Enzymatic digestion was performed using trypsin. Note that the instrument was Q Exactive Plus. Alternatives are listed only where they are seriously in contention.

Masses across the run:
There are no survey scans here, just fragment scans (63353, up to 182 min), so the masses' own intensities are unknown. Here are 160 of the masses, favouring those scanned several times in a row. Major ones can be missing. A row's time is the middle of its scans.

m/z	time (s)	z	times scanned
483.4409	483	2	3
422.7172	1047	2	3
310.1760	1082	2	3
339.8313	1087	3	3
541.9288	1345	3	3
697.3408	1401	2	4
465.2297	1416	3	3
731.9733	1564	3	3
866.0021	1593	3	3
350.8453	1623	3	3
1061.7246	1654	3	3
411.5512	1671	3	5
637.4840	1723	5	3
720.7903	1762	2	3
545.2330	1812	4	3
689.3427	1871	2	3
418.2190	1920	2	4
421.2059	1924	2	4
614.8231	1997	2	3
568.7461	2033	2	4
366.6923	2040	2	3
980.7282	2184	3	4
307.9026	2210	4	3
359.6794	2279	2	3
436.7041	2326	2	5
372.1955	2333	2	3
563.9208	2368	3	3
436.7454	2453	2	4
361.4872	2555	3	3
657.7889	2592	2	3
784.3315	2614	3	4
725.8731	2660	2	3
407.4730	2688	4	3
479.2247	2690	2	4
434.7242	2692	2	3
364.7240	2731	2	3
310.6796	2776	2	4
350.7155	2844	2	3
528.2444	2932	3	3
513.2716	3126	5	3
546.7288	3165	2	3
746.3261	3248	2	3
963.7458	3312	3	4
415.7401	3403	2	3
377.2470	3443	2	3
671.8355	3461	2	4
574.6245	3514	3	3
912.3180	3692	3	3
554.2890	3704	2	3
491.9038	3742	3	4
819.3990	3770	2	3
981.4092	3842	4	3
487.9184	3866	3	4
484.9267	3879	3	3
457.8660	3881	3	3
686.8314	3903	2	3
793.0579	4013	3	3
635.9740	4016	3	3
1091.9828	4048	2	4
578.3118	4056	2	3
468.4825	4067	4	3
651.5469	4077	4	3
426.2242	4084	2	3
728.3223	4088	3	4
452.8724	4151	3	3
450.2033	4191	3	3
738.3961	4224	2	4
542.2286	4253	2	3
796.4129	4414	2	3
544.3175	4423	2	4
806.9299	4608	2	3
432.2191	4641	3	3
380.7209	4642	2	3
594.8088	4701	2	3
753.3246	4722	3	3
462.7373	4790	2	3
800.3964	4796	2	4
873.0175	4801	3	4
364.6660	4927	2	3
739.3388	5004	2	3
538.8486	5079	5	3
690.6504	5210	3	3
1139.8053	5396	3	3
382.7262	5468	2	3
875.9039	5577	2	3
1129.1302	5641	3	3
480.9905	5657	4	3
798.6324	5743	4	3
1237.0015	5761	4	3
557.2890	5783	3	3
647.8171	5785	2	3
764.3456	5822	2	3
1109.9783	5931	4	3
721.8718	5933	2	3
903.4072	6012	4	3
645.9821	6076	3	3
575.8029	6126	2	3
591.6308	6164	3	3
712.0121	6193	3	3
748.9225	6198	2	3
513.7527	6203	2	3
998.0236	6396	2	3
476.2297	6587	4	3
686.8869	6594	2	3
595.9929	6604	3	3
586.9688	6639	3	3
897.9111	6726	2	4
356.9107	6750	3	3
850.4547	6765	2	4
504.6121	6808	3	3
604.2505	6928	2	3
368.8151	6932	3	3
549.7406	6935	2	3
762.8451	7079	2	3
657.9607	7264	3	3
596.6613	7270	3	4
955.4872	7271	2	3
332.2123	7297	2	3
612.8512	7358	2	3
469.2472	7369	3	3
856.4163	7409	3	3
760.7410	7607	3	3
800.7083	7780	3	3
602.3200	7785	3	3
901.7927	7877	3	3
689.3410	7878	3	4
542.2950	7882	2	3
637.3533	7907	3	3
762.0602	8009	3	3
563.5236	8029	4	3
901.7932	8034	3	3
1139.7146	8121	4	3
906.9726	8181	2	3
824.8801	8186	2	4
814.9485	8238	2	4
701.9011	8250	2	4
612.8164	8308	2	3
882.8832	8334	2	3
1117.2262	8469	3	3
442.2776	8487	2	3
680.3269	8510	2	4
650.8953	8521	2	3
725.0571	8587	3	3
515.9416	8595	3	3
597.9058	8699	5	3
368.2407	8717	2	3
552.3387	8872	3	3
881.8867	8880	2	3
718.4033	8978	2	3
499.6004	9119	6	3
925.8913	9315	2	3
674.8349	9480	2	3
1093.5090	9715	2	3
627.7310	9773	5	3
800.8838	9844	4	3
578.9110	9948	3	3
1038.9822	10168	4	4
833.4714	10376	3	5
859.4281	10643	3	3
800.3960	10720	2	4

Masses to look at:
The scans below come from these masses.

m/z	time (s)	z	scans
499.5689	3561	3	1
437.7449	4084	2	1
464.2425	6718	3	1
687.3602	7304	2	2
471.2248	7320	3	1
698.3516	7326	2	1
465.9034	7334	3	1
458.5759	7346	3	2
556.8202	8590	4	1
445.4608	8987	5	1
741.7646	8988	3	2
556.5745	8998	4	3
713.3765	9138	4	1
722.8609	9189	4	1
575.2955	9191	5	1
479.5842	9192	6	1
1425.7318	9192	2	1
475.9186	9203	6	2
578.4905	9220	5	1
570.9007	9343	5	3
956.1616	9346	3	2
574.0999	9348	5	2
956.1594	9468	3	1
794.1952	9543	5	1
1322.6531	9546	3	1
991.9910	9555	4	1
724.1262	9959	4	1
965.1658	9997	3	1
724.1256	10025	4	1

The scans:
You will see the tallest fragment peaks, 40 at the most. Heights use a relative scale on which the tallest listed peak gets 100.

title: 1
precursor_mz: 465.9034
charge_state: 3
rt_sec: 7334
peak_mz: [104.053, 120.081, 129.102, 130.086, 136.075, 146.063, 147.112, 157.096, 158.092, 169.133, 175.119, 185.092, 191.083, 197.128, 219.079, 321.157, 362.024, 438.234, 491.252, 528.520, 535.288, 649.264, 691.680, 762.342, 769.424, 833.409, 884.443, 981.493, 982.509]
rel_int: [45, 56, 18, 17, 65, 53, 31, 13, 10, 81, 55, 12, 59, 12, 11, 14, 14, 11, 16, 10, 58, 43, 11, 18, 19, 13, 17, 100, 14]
Best hit: MSPVPDLVPGSFK and a sodium ion in place of a proton (+21.982 Da), position not fixed by the fragments
Match probability: 90%
Assignments: {"y1": 147.112, "y4": 438.234, "y5": 535.288, "y8": 884.443, "y9": 981.493, "y9^2+": 491.252, "b2": 219.079, "b6": 649.264, "b7": 762.342, "y1-H2O": 129.102, "y1-NH3": 130.086, "a2": 191.083, "internal SP-CO": 157.096, "internal PV-CO": 169.133, "internal SP": 185.092, "internal PV": 197.128, "immonium M": 104.053, "immonium F": 120.081}

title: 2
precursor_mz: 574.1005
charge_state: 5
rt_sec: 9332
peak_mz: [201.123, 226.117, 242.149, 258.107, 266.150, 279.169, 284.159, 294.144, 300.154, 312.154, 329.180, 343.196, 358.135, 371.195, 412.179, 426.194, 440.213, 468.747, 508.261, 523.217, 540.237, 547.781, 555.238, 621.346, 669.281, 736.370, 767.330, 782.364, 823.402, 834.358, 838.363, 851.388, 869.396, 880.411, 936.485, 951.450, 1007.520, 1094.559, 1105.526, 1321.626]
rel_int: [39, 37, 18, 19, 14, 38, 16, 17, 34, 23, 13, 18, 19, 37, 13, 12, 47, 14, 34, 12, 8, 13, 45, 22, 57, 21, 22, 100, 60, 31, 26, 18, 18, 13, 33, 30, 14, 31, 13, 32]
Best hit: IADALASAAGHLDDLPGALSALSDLH(+15.99)AHK
Match probability: 35%
Next best: another sequence or form (65%)
Assignments: {"y4": 508.261, "y5": 621.346, "y6": 736.370, "y7": 823.402, "y8": 936.485, "y8^2+": 468.747, "y9": 1007.520, "y10": 1094.559, "y10^2+": 547.781, "b3": 300.154, "b4": 371.195, "b14": 1321.626, "a4": 343.196, "internal PGA": 226.117, "internal GAL": 242.149, "internal ADA": 258.107, "internal GALS": 329.180}

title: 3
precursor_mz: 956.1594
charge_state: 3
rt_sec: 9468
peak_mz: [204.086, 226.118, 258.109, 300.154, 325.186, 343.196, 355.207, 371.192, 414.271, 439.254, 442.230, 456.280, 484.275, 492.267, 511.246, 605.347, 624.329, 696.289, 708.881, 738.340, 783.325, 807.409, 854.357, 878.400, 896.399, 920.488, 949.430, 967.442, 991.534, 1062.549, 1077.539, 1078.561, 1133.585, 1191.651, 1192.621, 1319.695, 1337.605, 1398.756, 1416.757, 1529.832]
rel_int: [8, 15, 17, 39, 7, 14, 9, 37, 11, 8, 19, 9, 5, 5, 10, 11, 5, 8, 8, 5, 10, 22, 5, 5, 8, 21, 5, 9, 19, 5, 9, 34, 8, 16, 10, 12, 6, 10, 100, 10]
Best hit: IADALASAAGH(+15.99)LDDLPGALSALSDLHAHK
Match probability: 65%
Next best: another sequence or form (35%)
Assignments: {"y3": 355.207, "y4": 492.267, "y5": 605.347, "y7": 807.409, "y8": 920.488, "y9": 991.534, "y10": 1078.561, "y11": 1191.651, "y13": 1319.695, "y14": 1416.757, "y14^2+": 708.881, "y15": 1529.832, "y21^2+": 1077.539, "b3": 300.154, "b4": 371.192, "b5": 484.275, "y14-H2O": 1398.756, "b7-H2O": 624.329, "a4": 343.196, "a5": 456.280, "internal PGA": 226.118, "internal ADA": 258.109}

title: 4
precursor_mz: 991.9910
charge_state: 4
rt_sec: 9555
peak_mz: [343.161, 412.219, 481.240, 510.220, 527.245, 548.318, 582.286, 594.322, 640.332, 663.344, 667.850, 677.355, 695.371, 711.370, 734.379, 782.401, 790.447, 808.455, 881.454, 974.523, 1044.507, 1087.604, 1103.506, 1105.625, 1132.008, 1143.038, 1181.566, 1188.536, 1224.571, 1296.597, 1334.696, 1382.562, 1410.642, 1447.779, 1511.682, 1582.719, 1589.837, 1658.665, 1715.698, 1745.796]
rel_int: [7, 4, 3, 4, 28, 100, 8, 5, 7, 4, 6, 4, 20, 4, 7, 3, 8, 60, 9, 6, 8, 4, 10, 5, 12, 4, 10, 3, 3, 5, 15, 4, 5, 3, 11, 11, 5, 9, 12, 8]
Best hit: TITHELLPSINDIAAIGPESFYATNDHYFADPYLR
Match probability: 99%
Assignments: {"y4": 548.318, "y5": 663.344, "y6": 734.379, "y7": 881.454, "y8": 1044.507, "y9": 1181.566, "y10": 1296.597, "y11": 1410.642, "y12": 1511.682, "y13": 1582.719, "y14": 1745.796, "y18^2+": 1103.506, "y19^2+": 1132.008, "y20^2+": 1188.536, "b5": 582.286, "b6": 695.371, "b7": 808.455, "b10": 1105.625, "b12": 1334.696, "b12^2+": 667.850, "b13": 1447.779, "b15": 1589.837, "b6-H2O": 677.355, "b7-H2O": 790.447, "b9-H2O": 974.523, "b10-H2O": 1087.604, "internal IND": 343.161, "internal PSIN": 412.219, "internal ITHE": 481.240, "internal PSIND": 527.245, "internal PSINDI": 640.332}

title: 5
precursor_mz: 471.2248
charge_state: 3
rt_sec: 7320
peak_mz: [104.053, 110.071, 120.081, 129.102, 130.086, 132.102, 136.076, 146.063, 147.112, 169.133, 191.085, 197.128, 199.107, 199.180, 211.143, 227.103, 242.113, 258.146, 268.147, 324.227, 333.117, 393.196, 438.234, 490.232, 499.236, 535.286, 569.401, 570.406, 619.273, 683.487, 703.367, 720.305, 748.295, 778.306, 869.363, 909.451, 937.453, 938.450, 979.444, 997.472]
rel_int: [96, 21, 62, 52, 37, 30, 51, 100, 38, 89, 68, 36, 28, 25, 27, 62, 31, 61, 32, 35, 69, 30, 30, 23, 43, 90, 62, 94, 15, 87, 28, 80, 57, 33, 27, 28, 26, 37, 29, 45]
Best hit: MSPVPDLVPGSFK, carrying a calcium ion in place of two protons (+37.947 Da) at an undetermined site
Match probability: 40%
Next best: another sequence or form (60%)
Assignments: {"y1": 147.112, "y4": 438.234, "y5": 535.286, "y5^2+": 268.147, "y9": 997.472, "y9^2+": 499.236, "b7": 778.306, "y1-H2O": 129.102, "y1-NH3": 130.086, "y9-H2O^2+": 490.232, "a2": 191.085, "internal PGS": 242.113, "immonium M": 104.053, "immonium F": 120.081}

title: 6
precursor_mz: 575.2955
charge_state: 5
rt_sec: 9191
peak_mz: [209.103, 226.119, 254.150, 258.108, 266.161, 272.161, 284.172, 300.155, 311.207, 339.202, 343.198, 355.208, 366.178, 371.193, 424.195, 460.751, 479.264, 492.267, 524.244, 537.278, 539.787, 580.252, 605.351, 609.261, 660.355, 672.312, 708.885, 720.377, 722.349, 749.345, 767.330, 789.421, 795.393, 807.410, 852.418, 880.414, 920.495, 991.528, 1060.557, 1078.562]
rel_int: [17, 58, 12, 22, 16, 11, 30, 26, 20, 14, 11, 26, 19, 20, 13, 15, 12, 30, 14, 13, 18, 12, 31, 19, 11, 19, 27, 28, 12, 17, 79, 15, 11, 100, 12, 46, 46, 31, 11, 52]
Best hit: not identified

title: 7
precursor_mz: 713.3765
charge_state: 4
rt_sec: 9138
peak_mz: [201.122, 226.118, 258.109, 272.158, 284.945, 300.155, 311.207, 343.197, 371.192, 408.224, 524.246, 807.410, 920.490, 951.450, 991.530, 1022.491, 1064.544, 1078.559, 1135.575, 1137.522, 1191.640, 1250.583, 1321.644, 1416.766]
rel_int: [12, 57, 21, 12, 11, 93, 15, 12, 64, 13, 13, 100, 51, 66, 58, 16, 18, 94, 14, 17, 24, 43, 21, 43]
Best hit: IADALASAAGHLDDLPGALSALSDLHAHK
Match probability: 90%
Assignments: {"y7": 807.410, "y8": 920.490, "y9": 991.530, "y10": 1078.559, "y11": 1191.640, "y14": 1416.766, "b3": 300.155, "b4": 371.192, "b14": 1321.644, "a3": 272.158, "a4": 343.197, "internal LS": 201.122, "internal PGA": 226.118, "internal ADA": 258.109}

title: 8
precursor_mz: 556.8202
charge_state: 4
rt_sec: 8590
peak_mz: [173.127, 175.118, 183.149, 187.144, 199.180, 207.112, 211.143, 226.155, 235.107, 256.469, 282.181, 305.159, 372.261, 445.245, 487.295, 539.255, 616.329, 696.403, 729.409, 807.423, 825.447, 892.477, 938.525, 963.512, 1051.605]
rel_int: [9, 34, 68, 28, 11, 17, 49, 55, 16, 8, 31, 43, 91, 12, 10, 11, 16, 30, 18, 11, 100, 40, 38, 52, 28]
Best hit: TLRPLN(+0.98)ELLPLAYIEDPKK
Match probability: 95%
Assignments: {"y3": 372.261, "y5": 616.329, "y6": 729.409, "y7": 892.477, "y8": 963.512, "b6": 696.403, "b7": 825.447, "b8": 938.525, "b9": 1051.605, "b7-H2O": 807.423, "a2": 187.144, "internal PL-CO": 183.149, "internal AY-CO": 207.112, "internal PL": 211.143, "internal PK": 226.155, "internal AY": 235.107, "internal PLA": 282.181, "internal PLAY": 445.245}

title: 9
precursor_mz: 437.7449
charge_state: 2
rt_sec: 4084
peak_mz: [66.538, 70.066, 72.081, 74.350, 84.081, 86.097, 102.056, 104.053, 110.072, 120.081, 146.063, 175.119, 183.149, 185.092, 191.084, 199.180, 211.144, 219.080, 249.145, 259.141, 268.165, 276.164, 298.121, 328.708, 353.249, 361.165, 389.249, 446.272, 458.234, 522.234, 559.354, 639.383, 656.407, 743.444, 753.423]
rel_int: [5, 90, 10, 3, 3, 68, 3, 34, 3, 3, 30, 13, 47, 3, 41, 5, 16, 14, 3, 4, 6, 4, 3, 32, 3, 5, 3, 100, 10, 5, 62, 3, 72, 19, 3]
Best hit: MSPLLGTR
Match probability: 95%
Assignments: {"y1": 175.119, "y2": 276.164, "y4": 446.272, "y5": 559.354, "y6": 656.407, "y6^2+": 328.708, "y7": 743.444, "b2": 219.080, "y2-NH3": 259.141, "y6-NH3": 639.383, "b3-H2O": 298.121, "a2": 191.084, "internal PL-CO": 183.149, "internal SP": 185.092, "internal PL": 211.144, "immonium P": 70.066, "immonium L/I": 86.097, "immonium M": 104.053}

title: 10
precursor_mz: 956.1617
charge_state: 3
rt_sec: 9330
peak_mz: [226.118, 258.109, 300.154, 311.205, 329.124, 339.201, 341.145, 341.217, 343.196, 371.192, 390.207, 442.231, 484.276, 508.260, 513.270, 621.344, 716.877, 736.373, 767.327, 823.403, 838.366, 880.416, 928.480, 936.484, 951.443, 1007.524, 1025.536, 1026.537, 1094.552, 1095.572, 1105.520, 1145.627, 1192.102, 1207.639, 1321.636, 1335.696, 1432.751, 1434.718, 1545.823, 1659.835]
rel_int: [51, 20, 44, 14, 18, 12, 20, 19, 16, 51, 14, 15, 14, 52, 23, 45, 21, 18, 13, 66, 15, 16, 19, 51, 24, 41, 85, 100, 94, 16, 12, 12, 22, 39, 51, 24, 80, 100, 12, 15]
Best hit: IADALASAAGHLDDLPGALSALSDLHAH(+15.99)K
Match probability: 35%
Next best: IADALASAAGHLDDLPGALSALSDLH(+15.99)AHK (35%); another sequence or form (30%)
Same sequence; the site is what is uncertain.
Assignments (top candidate): {"y4": 508.260, "y5": 621.344, "y6": 736.373, "y7": 823.403, "y8": 936.484, "y9": 1007.524, "y10": 1094.552, "y11": 1207.639, "y13": 1335.696, "y14": 1432.751, "y14^2+": 716.877, "y15": 1545.823, "y24^2+": 1192.102, "b3": 300.154, "b4": 371.192, "b5": 484.276, "b14": 1321.636, "b15": 1434.718, "b18": 1659.835, "a4": 343.196, "internal PGA": 226.118, "internal ADA": 258.109, "internal LPGA": 339.201}

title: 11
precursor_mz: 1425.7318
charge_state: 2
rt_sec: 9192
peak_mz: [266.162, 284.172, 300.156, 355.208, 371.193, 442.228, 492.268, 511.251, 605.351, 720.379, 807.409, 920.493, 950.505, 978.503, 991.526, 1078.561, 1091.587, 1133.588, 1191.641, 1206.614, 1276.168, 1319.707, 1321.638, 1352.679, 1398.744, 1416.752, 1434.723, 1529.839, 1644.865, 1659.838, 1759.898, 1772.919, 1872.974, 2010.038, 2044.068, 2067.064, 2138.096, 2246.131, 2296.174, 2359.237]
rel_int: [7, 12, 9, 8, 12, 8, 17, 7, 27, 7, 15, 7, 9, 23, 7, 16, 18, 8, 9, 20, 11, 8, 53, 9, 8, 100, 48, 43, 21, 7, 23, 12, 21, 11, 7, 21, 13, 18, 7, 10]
Same neutral mass as scan 7, in a different charge state. Recurring here: scan 7's b4, b14, y7, y8, y9, y10, y11 and y14.
Best hit: IADALASAAGHLDDLPGALSALSDLHAHK
Match probability: 90%
Assignments: {"y2": 284.172, "y3": 355.208, "y4": 492.268, "y5": 605.351, "y6": 720.379, "y7": 807.409, "y8": 920.493, "y9": 991.526, "y10": 1078.561, "y11": 1191.641, "y13": 1319.707, "y14": 1416.752, "y15": 1529.839, "y16": 1644.865, "y17": 1759.898, "y18": 1872.974, "y19": 2010.038, "y20": 2067.064, "y21": 2138.096, "y23": 2296.174, "y26^2+": 1276.168, "b3": 300.156, "b4": 371.193, "b11": 978.503, "b12": 1091.587, "b13": 1206.614, "b14": 1321.638, "b15": 1434.723, "b18": 1659.838, "b19": 1772.919, "b22": 2044.068, "b24": 2246.131, "b25": 2359.237, "b28^2+": 1352.679, "y2-H2O": 266.162, "y14-H2O": 1398.744, "a11": 950.505}

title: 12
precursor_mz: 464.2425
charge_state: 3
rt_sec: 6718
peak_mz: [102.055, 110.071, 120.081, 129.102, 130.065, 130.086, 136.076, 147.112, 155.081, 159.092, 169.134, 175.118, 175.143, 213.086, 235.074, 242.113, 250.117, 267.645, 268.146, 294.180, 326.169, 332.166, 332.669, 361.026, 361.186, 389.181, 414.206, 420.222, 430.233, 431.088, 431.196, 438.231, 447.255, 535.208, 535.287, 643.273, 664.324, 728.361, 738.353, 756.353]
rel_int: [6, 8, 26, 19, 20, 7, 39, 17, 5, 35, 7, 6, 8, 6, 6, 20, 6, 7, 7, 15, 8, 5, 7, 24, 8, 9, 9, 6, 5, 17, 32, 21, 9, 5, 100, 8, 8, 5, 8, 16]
Best hit: M(+15.99)SPVPDLVPGSFK at M+1
Match probability: 99%
Assignments: {"y1": 147.112, "y2": 294.180, "y4": 438.231, "y5": 535.287, "y5^2+": 268.146, "b2": 235.074, "b4": 431.196, "b6": 643.273, "b7": 756.353, "y1-H2O": 129.102, "y1-NH3": 130.086, "y4-H2O": 420.222, "b7-H2O": 738.353, "a7": 728.361, "internal PG": 155.081, "internal PD": 213.086, "internal PGS": 242.113, "internal PDL": 326.169, "internal PGSF": 389.181, "immonium F": 120.081}

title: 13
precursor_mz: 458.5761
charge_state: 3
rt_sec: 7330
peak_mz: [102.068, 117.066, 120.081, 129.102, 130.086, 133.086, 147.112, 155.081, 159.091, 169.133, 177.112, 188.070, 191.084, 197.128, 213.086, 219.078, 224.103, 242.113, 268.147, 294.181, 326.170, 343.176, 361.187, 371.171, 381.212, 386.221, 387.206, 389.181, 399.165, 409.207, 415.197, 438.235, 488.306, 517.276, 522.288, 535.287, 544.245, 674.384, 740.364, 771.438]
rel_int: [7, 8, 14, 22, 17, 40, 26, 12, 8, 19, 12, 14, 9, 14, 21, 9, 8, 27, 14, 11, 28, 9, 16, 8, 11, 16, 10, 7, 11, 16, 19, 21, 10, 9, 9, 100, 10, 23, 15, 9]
Relative to scan 1, this peptide measures about 21.98 Da lighter. The peaks in common include that scan's b2, y1, y4 and y5. Moved by the same mass: scan 1's b7 to 740.364.
Best hit: MSPVPDLVPGSFK
Match probability: 99%
Assignments: {"y1": 147.112, "y2": 294.181, "y3": 381.212, "y4": 438.235, "y5": 535.287, "y5^2+": 268.147, "b2": 219.078, "b4": 415.197, "b7": 740.364, "y1-H2O": 129.102, "y1-NH3": 130.086, "y5-H2O": 517.276, "a2": 191.084, "a4": 387.206, "internal PG": 155.081, "internal PV-CO": 169.133, "internal PV": 197.128, "internal PD": 213.086, "internal PGS-H2O": 224.103, "internal PGS": 242.113, "internal PDL": 326.170, "internal PGSF": 389.181, "internal PVPD": 409.207, "internal PVPDL": 522.288, "immonium F": 120.081}

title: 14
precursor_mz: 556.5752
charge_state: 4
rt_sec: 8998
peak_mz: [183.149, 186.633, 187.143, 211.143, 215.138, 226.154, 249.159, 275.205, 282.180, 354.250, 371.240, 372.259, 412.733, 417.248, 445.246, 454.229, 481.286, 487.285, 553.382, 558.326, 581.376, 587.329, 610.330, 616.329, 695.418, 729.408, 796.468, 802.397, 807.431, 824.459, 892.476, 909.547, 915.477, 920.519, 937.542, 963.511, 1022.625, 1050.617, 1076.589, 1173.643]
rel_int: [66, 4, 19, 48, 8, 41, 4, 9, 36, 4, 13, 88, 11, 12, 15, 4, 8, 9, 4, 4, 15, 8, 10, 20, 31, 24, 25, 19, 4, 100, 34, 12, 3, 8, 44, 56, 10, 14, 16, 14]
Against scan 8, the neutral mass is about 0.98 Da lighter. Recurring here: that scan's y3, y5, y6, y7 and y8. Shifted by that mass: scan 8's b6 to 695.418, b7 to 824.459, b8 to 937.542, b9 to 1050.617.
Best hit: TLRPLNELLPLAYIEDPKK
Match probability: 99%
Assignments: {"y2": 275.205, "y3": 372.259, "y3^2+": 186.633, "y4": 487.285, "y5": 616.329, "y6": 729.408, "y7": 892.476, "y8": 963.511, "y9": 1076.589, "y10": 1173.643, "y10^2+": 587.329, "b2": 215.138, "b3": 371.240, "b5": 581.376, "b6": 695.418, "b7": 824.459, "b7^2+": 412.733, "b8": 937.542, "b9": 1050.617, "y3-H2O": 354.250, "b7-NH3": 807.431, "b8-NH3": 920.519, "a2": 187.143, "a5": 553.382, "a7": 796.468, "a8": 909.547, "a9": 1022.625, "internal PL-CO": 183.149, "internal PL": 211.143, "internal PK": 226.154, "internal PLA": 282.180, "internal PLAY": 445.246, "internal PLNE": 454.229, "internal RPLN": 481.286, "internal PLAYI": 558.326}

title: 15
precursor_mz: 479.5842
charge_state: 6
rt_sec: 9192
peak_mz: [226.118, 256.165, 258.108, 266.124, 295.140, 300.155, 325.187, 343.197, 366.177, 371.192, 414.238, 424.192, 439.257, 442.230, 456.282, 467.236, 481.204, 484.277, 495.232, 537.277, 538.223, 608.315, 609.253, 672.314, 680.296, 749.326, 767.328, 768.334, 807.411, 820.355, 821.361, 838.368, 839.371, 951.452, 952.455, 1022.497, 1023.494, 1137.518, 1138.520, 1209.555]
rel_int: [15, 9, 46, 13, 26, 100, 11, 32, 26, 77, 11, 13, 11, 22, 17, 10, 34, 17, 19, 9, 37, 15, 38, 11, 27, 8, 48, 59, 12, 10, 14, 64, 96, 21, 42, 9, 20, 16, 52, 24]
Best hit: IADALASAAGHLDDLPGALSALSDLHAHK plus a sodium ion in place of a proton (+21.982 Da), site not determined
Match probability: 40%
Next best: another sequence or form (60%)
Assignments: {"y7": 807.411, "b3": 300.155, "b4": 371.192, "b5": 484.277, "b14^2+": 672.314, "a4": 343.197, "a5": 456.282}

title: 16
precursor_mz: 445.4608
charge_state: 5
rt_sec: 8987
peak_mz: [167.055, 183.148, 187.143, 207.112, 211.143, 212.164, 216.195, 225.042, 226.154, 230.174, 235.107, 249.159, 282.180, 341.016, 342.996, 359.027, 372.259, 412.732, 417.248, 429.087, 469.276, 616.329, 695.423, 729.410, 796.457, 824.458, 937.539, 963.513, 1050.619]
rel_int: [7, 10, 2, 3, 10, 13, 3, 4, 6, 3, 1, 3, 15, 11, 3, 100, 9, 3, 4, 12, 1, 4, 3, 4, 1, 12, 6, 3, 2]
The same neutral mass as scan 14, at another charge and at about the same time. Recurring here: that scan's b7, b7^2+, b8, b9, y3, y5, y6 and y8.
Best hit: TLRPLNELLPLAYIEDPKK
Match probability: 90%
Assignments: {"y3": 372.259, "y5": 616.329, "y6": 729.410, "y8": 963.513, "b6": 695.423, "b7": 824.458, "b7^2+": 412.732, "b8": 937.539, "b8^2+": 469.276, "b9": 1050.619, "b5-H2O^2+": 282.180, "a2": 187.143}

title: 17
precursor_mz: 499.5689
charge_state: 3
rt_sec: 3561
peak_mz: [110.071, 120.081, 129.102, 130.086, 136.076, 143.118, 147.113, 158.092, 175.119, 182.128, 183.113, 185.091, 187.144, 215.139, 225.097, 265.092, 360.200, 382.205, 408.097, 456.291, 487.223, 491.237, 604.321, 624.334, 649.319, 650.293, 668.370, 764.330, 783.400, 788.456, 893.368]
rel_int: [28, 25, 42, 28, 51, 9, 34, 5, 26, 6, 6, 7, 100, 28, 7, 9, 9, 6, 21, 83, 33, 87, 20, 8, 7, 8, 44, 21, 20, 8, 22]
Best hit: SRNEYNEIMNAR
Match probability: 99%
Assignments: {"y1": 175.119, "y3": 360.200, "y4": 491.237, "y5": 604.321, "b4": 487.223, "b5": 650.293, "b6": 764.330, "b7": 893.368, "y1-NH3": 158.092, "immonium Y": 136.076}

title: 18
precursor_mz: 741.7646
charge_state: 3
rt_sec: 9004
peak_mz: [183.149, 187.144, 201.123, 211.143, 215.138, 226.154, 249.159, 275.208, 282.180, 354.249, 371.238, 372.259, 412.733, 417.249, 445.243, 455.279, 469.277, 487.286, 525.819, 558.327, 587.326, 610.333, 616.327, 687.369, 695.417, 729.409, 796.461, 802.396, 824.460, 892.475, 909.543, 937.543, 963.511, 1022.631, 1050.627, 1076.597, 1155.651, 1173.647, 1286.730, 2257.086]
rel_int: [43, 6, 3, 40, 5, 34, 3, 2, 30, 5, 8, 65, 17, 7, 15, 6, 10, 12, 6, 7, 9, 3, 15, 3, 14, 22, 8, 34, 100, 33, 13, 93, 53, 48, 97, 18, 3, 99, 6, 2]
Same neutral mass as scan 14, at another charge and at about the same time. Shared peaks include that scan's y4, y5, y6, y7, y8, y9, y10 and y10^2+.
Best hit: TLRPLNELLPLAYIEDPKK
Match probability: 99%
Assignments: {"y2": 275.208, "y3": 372.259, "y4": 487.286, "y5": 616.327, "y6": 729.409, "y7": 892.475, "y8": 963.511, "y9": 1076.597, "y10": 1173.647, "y10^2+": 587.326, "y11": 1286.730, "b2": 215.138, "b3": 371.238, "b6": 695.417, "b7": 824.460, "b7^2+": 412.733, "b8": 937.543, "b8^2+": 469.277, "b9": 1050.627, "b9^2+": 525.819, "y3-H2O": 354.249, "a2": 187.144, "a7": 796.461, "a8": 909.543, "a9": 1022.631, "internal PL-CO": 183.149, "internal PL": 211.143, "internal PK": 226.154, "internal PLA": 282.180, "internal PLAY": 445.243, "internal PLAYI": 558.327, "internal PLAYIE": 687.369}

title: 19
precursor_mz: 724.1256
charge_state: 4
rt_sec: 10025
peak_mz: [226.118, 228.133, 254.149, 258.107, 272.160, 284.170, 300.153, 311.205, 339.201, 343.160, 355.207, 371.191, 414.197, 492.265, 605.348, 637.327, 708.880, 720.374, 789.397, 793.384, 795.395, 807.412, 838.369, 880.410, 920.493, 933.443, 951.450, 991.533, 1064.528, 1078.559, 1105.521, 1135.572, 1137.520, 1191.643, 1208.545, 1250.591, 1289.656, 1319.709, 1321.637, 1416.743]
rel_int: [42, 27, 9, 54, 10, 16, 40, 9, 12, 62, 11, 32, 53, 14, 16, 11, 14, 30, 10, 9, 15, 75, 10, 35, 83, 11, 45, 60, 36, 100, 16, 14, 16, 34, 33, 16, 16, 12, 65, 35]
Against scan 7, this peptide measures about 43.00 Da heavier. Shared peaks include that scan's y7, y8, y9, y10, y11 and y14. Shifted by that mass: that scan's b3 to 343.160, b4 to 414.197.
Best hit: (+43.01)-IADALASAAGHLDDLPGALSALSDLHAHK
Match probability: 85%
Next best: another sequence or form (15%)
Assignments: {"y2": 284.170, "y3": 355.207, "y4": 492.265, "y5": 605.348, "y6": 720.374, "y7": 807.412, "y8": 920.493, "y9": 991.533, "y10": 1078.559, "y11": 1191.643, "y13": 1319.709, "y14": 1416.743, "y14^2+": 708.880, "b2": 228.133, "b3": 343.160, "b4": 414.197, "y7-H2O": 789.397, "internal PGA": 226.118, "internal LAS-H2O": 254.149, "internal ADA": 258.107, "internal LAS": 272.160, "internal DAL": 300.153, "internal LPGA": 339.201, "internal ADAL": 371.191}

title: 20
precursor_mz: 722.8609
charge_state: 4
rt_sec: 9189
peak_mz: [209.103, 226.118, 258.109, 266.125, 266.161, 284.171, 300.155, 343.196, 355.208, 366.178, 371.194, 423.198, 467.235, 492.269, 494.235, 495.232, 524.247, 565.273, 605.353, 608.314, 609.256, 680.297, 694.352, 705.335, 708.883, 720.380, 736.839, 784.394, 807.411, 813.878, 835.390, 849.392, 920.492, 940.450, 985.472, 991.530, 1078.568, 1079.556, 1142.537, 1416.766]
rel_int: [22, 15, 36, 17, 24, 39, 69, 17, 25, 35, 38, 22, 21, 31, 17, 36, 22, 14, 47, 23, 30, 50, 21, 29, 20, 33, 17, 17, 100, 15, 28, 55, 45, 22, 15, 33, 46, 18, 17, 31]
Against scan 7, this peptide measures about 37.94 Da heavier. Recurring here: that scan's b3, b4, y7, y8, y9, y10 and y14.
Best hit: IADALASAAGHLDDLPGALSALSDLHAHK and a calcium ion in place of two protons (+37.947 Da), position not fixed by the fragments
Match probability: 90%
Assignments: {"y2": 284.171, "y3": 355.208, "y4": 492.269, "y5": 605.353, "y6": 720.380, "y7": 807.411, "y8": 920.492, "y9": 991.530, "y10": 1078.568, "y14": 1416.766, "y14^2+": 708.883, "b3": 300.155, "b4": 371.194, "b14^2+": 680.297, "b15^2+": 736.839, "b17^2+": 813.878, "b18^2+": 849.392, "b24^2+": 1142.537, "y2-H2O": 266.161, "b20-H2O^2+": 940.450, "a4": 343.196, "internal HA": 209.103, "internal PGA": 226.118, "internal ADA": 258.109, "internal AGH": 266.125, "internal DLH": 366.178}

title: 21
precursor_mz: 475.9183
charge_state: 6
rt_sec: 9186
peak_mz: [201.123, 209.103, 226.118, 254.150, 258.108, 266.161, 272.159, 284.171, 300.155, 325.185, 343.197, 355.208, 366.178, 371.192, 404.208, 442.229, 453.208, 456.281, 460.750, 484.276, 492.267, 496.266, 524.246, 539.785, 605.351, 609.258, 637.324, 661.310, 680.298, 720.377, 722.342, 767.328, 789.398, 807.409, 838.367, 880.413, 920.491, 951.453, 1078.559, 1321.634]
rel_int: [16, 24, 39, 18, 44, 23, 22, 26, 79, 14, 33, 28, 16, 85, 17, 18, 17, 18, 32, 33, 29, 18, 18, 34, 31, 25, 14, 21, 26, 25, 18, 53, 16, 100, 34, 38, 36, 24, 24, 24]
The same neutral mass as scan 7, at another charge. The peaks in common include scan 7's b3, b4, b14, y7, y8 and y10.
Best hit: IADALASAAGHLDDLPGALSALSDLHAHK
Match probability: 90%
Assignments: {"y2": 284.171, "y3": 355.208, "y4": 492.267, "y5": 605.351, "y6": 720.377, "y7": 807.409, "y7^2+": 404.208, "y8": 920.491, "y8^2+": 460.750, "y9^2+": 496.266, "y10": 1078.559, "y10^2+": 539.785, "b3": 300.155, "b4": 371.192, "b5": 484.276, "b14": 1321.634, "y2-H2O": 266.161, "y7-H2O": 789.398, "a3": 272.159, "a4": 343.197, "a5": 456.281, "internal LS": 201.123, "internal HA": 209.103, "internal PGA": 226.118, "internal ADA": 258.108, "internal HLD": 366.178, "internal SDLH": 453.208}

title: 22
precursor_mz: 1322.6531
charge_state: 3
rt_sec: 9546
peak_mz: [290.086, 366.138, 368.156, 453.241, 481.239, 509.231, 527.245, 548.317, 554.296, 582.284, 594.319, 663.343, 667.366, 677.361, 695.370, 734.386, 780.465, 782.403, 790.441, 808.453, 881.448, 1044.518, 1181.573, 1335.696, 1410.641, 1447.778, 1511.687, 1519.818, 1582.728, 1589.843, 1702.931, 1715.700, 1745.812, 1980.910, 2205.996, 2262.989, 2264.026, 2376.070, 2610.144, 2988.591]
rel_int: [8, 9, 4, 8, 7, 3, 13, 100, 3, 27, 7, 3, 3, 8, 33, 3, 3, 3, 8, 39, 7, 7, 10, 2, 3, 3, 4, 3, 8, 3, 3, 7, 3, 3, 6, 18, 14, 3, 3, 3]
Best hit: TITHELLPSINDIAAIGPESFYATNDHYFADPYLR at M+1
Match probability: 99%
Assignments: {"y4": 548.317, "y5": 663.343, "y6": 734.386, "y7": 881.448, "y8": 1044.518, "y9": 1181.573, "y11": 1410.641, "y12": 1511.687, "y13": 1582.728, "y14": 1745.812, "y18": 2205.996, "y19": 2262.989, "y20": 2376.070, "b4": 453.241, "b5": 582.284, "b6": 695.370, "b7": 808.453, "b13": 1447.778, "b15": 1589.843, "b16": 1702.931, "b6-H2O": 677.361, "b7-H2O": 790.441, "internal THE": 368.156, "internal ITHE": 481.239, "internal PSIND": 527.245}

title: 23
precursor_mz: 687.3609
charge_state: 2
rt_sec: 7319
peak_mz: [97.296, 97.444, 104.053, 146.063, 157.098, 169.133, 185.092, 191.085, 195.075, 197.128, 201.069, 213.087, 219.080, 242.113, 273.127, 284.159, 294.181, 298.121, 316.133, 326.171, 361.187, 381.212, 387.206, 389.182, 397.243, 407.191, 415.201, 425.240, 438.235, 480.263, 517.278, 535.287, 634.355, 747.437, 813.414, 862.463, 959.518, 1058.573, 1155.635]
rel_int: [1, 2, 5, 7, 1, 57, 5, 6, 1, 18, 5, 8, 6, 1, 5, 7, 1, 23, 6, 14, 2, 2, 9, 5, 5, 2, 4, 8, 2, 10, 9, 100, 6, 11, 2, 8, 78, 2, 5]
The same neutral mass as scan 13, at another charge and at about the same time. The peaks in common include scan 13's b2, b4, y2, y3, y4 and y5.
Best hit: MSPVPDLVPGSFK
Match probability: 99%
Assignments: {"y2": 294.181, "y3": 381.212, "y4": 438.235, "y5": 535.287, "y6": 634.355, "y7": 747.437, "y8": 862.463, "y9": 959.518, "y9^2+": 480.263, "y11": 1155.635, "b2": 219.080, "b3": 316.133, "b4": 415.201, "y5-H2O": 517.278, "b2-H2O": 201.069, "b3-H2O": 298.121, "a2": 191.085, "a4": 387.206, "internal SP-CO": 157.098, "internal PV-CO": 169.133, "internal SP": 185.092, "internal PV": 197.128, "internal PD": 213.087, "internal PGS": 242.113, "internal SPV": 284.159, "internal PDL": 326.171, "internal PGSF": 389.182, "internal VPDL": 425.240, "immonium M": 104.053}

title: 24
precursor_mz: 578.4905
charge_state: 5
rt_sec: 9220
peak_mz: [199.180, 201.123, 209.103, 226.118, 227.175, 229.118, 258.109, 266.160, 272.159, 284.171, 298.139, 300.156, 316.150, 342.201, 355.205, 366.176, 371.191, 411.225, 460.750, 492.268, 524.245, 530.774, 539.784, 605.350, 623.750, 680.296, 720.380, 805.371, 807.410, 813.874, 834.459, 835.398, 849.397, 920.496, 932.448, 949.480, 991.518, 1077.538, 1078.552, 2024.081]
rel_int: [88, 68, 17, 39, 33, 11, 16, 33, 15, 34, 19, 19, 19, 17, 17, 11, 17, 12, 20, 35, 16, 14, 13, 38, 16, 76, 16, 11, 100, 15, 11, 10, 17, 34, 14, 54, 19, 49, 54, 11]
The same neutral mass as scan 20, at another charge. Recurring here: scan 20's y3, y4, y5, y6, y7, y8, y9 and y10.
Best hit: IADALASAAGHLDDLPGALSALSDLHAHK with a calcium ion in place of two protons (+37.947 Da) (unlocalised)
Match probability: 90%
Assignments: {"y2": 284.171, "y3": 355.205, "y4": 492.268, "y5": 605.350, "y6": 720.380, "y7": 807.410, "y8": 920.496, "y8^2+": 460.750, "y9": 991.518, "y10": 1078.552, "y10^2+": 539.784, "b3": 300.156, "b4": 371.191, "b14^2+": 680.296, "b17^2+": 813.874, "b18^2+": 849.397, "y2-H2O": 266.160, "y10-H2O^2+": 530.774, "a3": 272.159, "internal LS": 201.123, "internal HA": 209.103, "internal PGA": 226.118, "internal DL": 229.118, "internal ADA": 258.109, "internal LSD-H2O": 298.139, "internal LSD": 316.150, "internal DLH": 366.176}

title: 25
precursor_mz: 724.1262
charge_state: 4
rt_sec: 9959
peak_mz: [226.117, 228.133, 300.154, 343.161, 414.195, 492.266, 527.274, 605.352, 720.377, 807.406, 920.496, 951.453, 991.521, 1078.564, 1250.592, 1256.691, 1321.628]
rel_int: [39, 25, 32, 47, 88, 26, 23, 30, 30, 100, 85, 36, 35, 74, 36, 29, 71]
Best hit: (+43.01)-IADALASAAGHLDDLPGALSALSDLHAHK
Match probability: 40%
Next best: another sequence or form (60%)
Assignments: {"y4": 492.266, "y5": 605.352, "y6": 720.377, "y7": 807.406, "y8": 920.496, "y9": 991.521, "y10": 1078.564, "b2": 228.133, "b3": 343.161, "b4": 414.195, "b5": 527.274, "internal PGA": 226.117, "internal DAL": 300.154}

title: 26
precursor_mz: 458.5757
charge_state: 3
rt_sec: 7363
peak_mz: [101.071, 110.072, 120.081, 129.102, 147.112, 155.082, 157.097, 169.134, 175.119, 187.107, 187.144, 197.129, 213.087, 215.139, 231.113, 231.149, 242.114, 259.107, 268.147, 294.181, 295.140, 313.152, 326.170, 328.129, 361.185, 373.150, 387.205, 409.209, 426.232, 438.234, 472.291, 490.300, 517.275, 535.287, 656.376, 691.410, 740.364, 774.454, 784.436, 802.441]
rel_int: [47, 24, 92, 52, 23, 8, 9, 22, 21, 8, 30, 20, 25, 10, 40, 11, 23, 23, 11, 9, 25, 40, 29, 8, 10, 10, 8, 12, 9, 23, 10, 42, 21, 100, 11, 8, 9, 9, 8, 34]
Same precursor as scan 13. The peaks in common include that scan's b7, y1, y2, y4, y5 and y5^2+.
Best hit: MSPVPDLVPGSFK
Match probability: 90%
Assignments: {"y1": 147.112, "y2": 294.181, "y4": 438.234, "y5": 535.287, "y5^2+": 268.147, "b7": 740.364, "y1-H2O": 129.102, "y5-H2O": 517.275, "internal PGS": 242.114, "internal PDL": 326.170, "internal PVPD": 409.209, "immonium F": 120.081}

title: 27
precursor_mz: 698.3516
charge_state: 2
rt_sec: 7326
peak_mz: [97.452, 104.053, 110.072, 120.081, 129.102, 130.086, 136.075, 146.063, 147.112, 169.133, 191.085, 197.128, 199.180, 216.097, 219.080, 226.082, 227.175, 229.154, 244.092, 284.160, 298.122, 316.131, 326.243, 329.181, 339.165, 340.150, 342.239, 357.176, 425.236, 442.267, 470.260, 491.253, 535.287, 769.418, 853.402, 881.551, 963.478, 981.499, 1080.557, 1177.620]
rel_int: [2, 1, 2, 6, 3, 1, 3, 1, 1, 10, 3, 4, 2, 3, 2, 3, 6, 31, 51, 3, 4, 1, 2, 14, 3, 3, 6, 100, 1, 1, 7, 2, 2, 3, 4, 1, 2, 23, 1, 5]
Best hit: MSPVPDLVPGSFK and a sodium ion in place of a proton (+21.982 Da), position not fixed by the fragments
Match probability: 40%
Next best: another sequence or form (60%)
Assignments: {"y1": 147.112, "y5": 535.287, "y9": 981.499, "y9^2+": 491.253, "y10": 1080.557, "y11": 1177.620, "b2": 219.080, "b3": 316.131, "y1-H2O": 129.102, "y1-NH3": 130.086, "y9-H2O": 963.478, "b3-H2O": 298.122, "a2": 191.085, "immonium M": 104.053, "immonium F": 120.081}

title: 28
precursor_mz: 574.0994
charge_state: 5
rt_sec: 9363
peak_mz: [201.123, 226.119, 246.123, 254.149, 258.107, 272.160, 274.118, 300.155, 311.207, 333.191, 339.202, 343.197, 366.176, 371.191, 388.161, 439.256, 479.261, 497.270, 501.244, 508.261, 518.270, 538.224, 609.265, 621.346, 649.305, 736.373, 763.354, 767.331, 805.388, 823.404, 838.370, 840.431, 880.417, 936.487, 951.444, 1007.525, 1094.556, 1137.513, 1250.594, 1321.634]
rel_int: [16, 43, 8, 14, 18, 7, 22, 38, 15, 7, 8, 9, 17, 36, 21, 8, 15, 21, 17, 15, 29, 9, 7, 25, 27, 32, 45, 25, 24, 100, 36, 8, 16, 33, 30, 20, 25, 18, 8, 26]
Best hit: IADALASAAGHLDDLPGALSALSDLH(+15.99)AHK
Match probability: 20%
Next best: IADALASAAGHLDDLPGALSALSDLHAH(+15.99)K (20%); another sequence or form (60%)
Same sequence; the site is what is uncertain.
Assignments (top candidate): {"y4": 508.261, "y5": 621.346, "y6": 736.373, "y7": 823.404, "y8": 936.487, "y9": 1007.525, "y10": 1094.556, "b3": 300.155, "b4": 371.191, "b14": 1321.634, "y4-NH3^2+": 246.123, "y7-H2O": 805.388, "a3": 272.160, "a4": 343.197, "internal LS": 201.123, "internal PGA": 226.119, "internal ADA": 258.107, "internal LPGA": 339.202, "internal HLD": 366.176, "internal PGALSA": 497.270}

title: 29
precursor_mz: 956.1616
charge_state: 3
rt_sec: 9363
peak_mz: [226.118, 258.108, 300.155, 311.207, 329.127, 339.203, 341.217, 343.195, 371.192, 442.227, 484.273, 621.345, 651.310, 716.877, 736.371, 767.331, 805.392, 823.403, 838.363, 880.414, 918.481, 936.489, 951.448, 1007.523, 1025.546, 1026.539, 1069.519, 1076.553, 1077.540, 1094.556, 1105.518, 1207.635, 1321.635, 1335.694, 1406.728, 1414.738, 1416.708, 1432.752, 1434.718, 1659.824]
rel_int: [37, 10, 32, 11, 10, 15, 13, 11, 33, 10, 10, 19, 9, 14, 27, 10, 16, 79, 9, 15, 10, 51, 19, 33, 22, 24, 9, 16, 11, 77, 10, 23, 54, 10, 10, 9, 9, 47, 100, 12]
Best hit: IADALASAAGHLDDLPGALSALSDLH(+15.99)AHK
Match probability: 35%
Next best: IADALASAAGHLDDLPGALSALSDLHAH(+15.99)K (35%); another sequence or form (30%)
Same sequence; the site is what is uncertain.
Assignments (top candidate): {"y5": 621.345, "y6": 736.371, "y7": 823.403, "y8": 936.489, "y9": 1007.523, "y10": 1094.556, "y11": 1207.635, "y13": 1335.694, "y14": 1432.752, "y14^2+": 716.877, "y21^2+": 1077.540, "b3": 300.155, "b4": 371.192, "b5": 484.273, "b14": 1321.635, "b15": 1434.718, "b18": 1659.824, "y7-H2O": 805.392, "y8-H2O": 918.481, "y10-H2O": 1076.553, "y14-H2O": 1414.738, "b15-H2O": 1416.708, "a4": 343.195, "a15": 1406.728, "internal PGA": 226.118, "internal ADA": 258.108, "internal LPGA": 339.203}

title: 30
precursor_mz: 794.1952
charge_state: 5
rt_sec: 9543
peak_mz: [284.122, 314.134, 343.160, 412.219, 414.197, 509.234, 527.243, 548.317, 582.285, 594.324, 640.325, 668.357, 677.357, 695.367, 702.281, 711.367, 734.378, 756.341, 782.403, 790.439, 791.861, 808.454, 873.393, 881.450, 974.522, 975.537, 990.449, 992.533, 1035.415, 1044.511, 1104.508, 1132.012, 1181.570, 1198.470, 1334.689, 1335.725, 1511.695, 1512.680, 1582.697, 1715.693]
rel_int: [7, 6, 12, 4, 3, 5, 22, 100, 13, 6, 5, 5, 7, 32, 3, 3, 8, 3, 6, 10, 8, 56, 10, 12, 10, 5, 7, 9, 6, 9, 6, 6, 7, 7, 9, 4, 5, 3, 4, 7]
Best hit: TITHELLPSINDIAAIGPESFYATNDHYFADPYLR at M+2
Match probability: 90%
Assignments: {"y4": 548.317, "y6": 734.378, "y7": 881.450, "y8": 1044.511, "y9": 1181.570, "y12": 1511.695, "y12^2+": 756.341, "y13": 1582.697, "y13^2+": 791.861, "y14^2+": 873.393, "y16^2+": 990.449, "y19^2+": 1132.012, "b5": 582.285, "b6": 695.367, "b7": 808.454, "b9": 992.533, "b12": 1334.689, "b6-H2O": 677.357, "b7-H2O": 790.439, "b9-H2O": 974.522, "internal GPE": 284.122, "internal PES": 314.134, "internal IND": 343.160, "internal PSIN": 412.219, "internal NDIA": 414.197, "internal PSIND": 527.243, "internal PSINDI": 640.325}

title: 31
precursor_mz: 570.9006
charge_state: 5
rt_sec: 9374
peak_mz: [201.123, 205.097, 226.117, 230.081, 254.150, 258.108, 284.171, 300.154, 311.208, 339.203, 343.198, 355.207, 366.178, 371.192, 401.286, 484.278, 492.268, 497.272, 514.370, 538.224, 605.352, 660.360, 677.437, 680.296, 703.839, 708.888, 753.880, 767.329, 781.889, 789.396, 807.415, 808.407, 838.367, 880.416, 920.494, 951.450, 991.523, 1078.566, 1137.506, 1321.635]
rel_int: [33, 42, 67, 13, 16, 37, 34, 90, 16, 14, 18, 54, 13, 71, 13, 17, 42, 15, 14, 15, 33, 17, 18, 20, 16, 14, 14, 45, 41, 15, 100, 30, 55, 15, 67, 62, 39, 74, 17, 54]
Same neutral mass as scan 21, at another charge, but 3 min later. The peaks in common include scan 21's b14, y2, y3, y4, y5, y7, y8 and y10.
Best hit: IADALASAAGHLDDLPGALSALSDLHAHK
Match probability: 99%
Assignments: {"y2": 284.171, "y3": 355.207, "y4": 492.268, "y5": 605.352, "y7": 807.415, "y8": 920.494, "y9": 991.523, "y10": 1078.566, "y13^2+": 660.360, "y14^2+": 708.888, "b3": 300.154, "b4": 371.192, "b5": 484.278, "b14": 1321.635, "y7-H2O": 789.396, "a4": 343.198, "internal LS": 201.123, "internal PGA": 226.117, "internal ADA": 258.108, "internal LPGA": 339.203, "internal HLD": 366.178, "internal PGALSA": 497.272}

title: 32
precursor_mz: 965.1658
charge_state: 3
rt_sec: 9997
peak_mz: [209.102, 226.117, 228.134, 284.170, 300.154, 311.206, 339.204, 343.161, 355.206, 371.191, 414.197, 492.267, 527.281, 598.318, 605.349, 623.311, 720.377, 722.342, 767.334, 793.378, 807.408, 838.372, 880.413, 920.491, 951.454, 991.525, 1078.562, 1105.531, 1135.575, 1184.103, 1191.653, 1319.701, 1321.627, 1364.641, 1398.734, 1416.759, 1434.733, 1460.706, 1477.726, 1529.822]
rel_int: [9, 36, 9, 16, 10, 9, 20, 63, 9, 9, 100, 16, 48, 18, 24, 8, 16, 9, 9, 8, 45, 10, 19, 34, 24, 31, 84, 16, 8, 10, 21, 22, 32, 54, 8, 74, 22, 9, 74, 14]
Same neutral mass as scan 19, at another charge and at about the same time. Shared peaks include that scan's y6, y7, y8, y9, y10, y11, y13 and y14.
Best hit: (+43.01)-IADALASAAGHLDDLPGALSALSDLHAHK
Match probability: 90%
Assignments: {"y2": 284.170, "y3": 355.206, "y4": 492.267, "y5": 605.349, "y6": 720.377, "y7": 807.408, "y8": 920.491, "y9": 991.525, "y10": 1078.562, "y11": 1191.653, "y13": 1319.701, "y14": 1416.759, "y24^2+": 1184.103, "b2": 228.134, "b3": 343.161, "b4": 414.197, "b5": 527.281, "b6": 598.318, "b14": 1364.641, "b15": 1477.726, "y14-H2O": 1398.734, "internal HA": 209.102, "internal PGA": 226.117, "internal DAL": 300.154, "internal LPGA": 339.204, "internal ADAL": 371.191}

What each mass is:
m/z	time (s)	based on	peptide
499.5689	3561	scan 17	SRNEYNEIMNAR
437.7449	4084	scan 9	MSPLLGTR
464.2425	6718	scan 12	M(+15.99)SPVPDLVPGSFK at M+1
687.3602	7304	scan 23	MSPVPDLVPGSFK
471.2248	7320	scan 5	MSPVPDLVPGSFK with a calcium ion in place of two protons (+37.947 Da); the site is not settled (only a guess)
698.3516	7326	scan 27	MSPVPDLVPGSFK, carrying a sodium ion in place of a proton (+21.982 Da) at an undetermined site (only a guess)
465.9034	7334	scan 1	MSPVPDLVPGSFK plus a sodium ion in place of a proton (+21.982 Da), site not determined
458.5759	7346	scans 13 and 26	MSPVPDLVPGSFK
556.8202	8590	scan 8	TLRPLN(+0.98)ELLPLAYIEDPKK
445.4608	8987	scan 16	TLRPLNELLPLAYIEDPKK
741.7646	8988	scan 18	TLRPLNELLPLAYIEDPKK
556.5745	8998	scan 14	TLRPLNELLPLAYIEDPKK
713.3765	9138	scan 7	IADALASAAGHLDDLPGALSALSDLHAHK
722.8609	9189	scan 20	IADALASAAGHLDDLPGALSALSDLHAHK and a calcium ion in place of two protons (+37.947 Da), position not fixed by the fragments
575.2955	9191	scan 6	no label
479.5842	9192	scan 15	IADALASAAGHLDDLPGALSALSDLHAHK plus a sodium ion in place of a proton (+21.982 Da), site not determined (only a guess)
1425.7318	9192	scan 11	IADALASAAGHLDDLPGALSALSDLHAHK
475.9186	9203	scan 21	IADALASAAGHLDDLPGALSALSDLHAHK
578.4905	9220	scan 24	IADALASAAGHLDDLPGALSALSDLHAHK, carrying a calcium ion in place of two protons (+37.947 Da) at an undetermined site
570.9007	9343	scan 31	IADALASAAGHLDDLPGALSALSDLHAHK
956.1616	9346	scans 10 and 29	IADALASAAGHLDDLPGALSALSDLHAH(+15.99)K (only a guess)
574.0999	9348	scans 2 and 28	IADALASAAGHLDDLPGALSALSDLH(+15.99)AHK (only a guess)
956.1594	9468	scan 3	IADALASAAGH(+15.99)LDDLPGALSALSDLHAHK (uncertain)
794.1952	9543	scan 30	TITHELLPSINDIAAIGPESFYATNDHYFADPYLR at M+2
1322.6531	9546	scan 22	TITHELLPSINDIAAIGPESFYATNDHYFADPYLR at M+1
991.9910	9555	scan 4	TITHELLPSINDIAAIGPESFYATNDHYFADPYLR
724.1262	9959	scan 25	(+43.01)-IADALASAAGHLDDLPGALSALSDLHAHK (only a guess)
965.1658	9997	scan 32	(+43.01)-IADALASAAGHLDDLPGALSALSDLHAHK
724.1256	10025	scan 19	(+43.01)-IADALASAAGHLDDLPGALSALSDLHAHK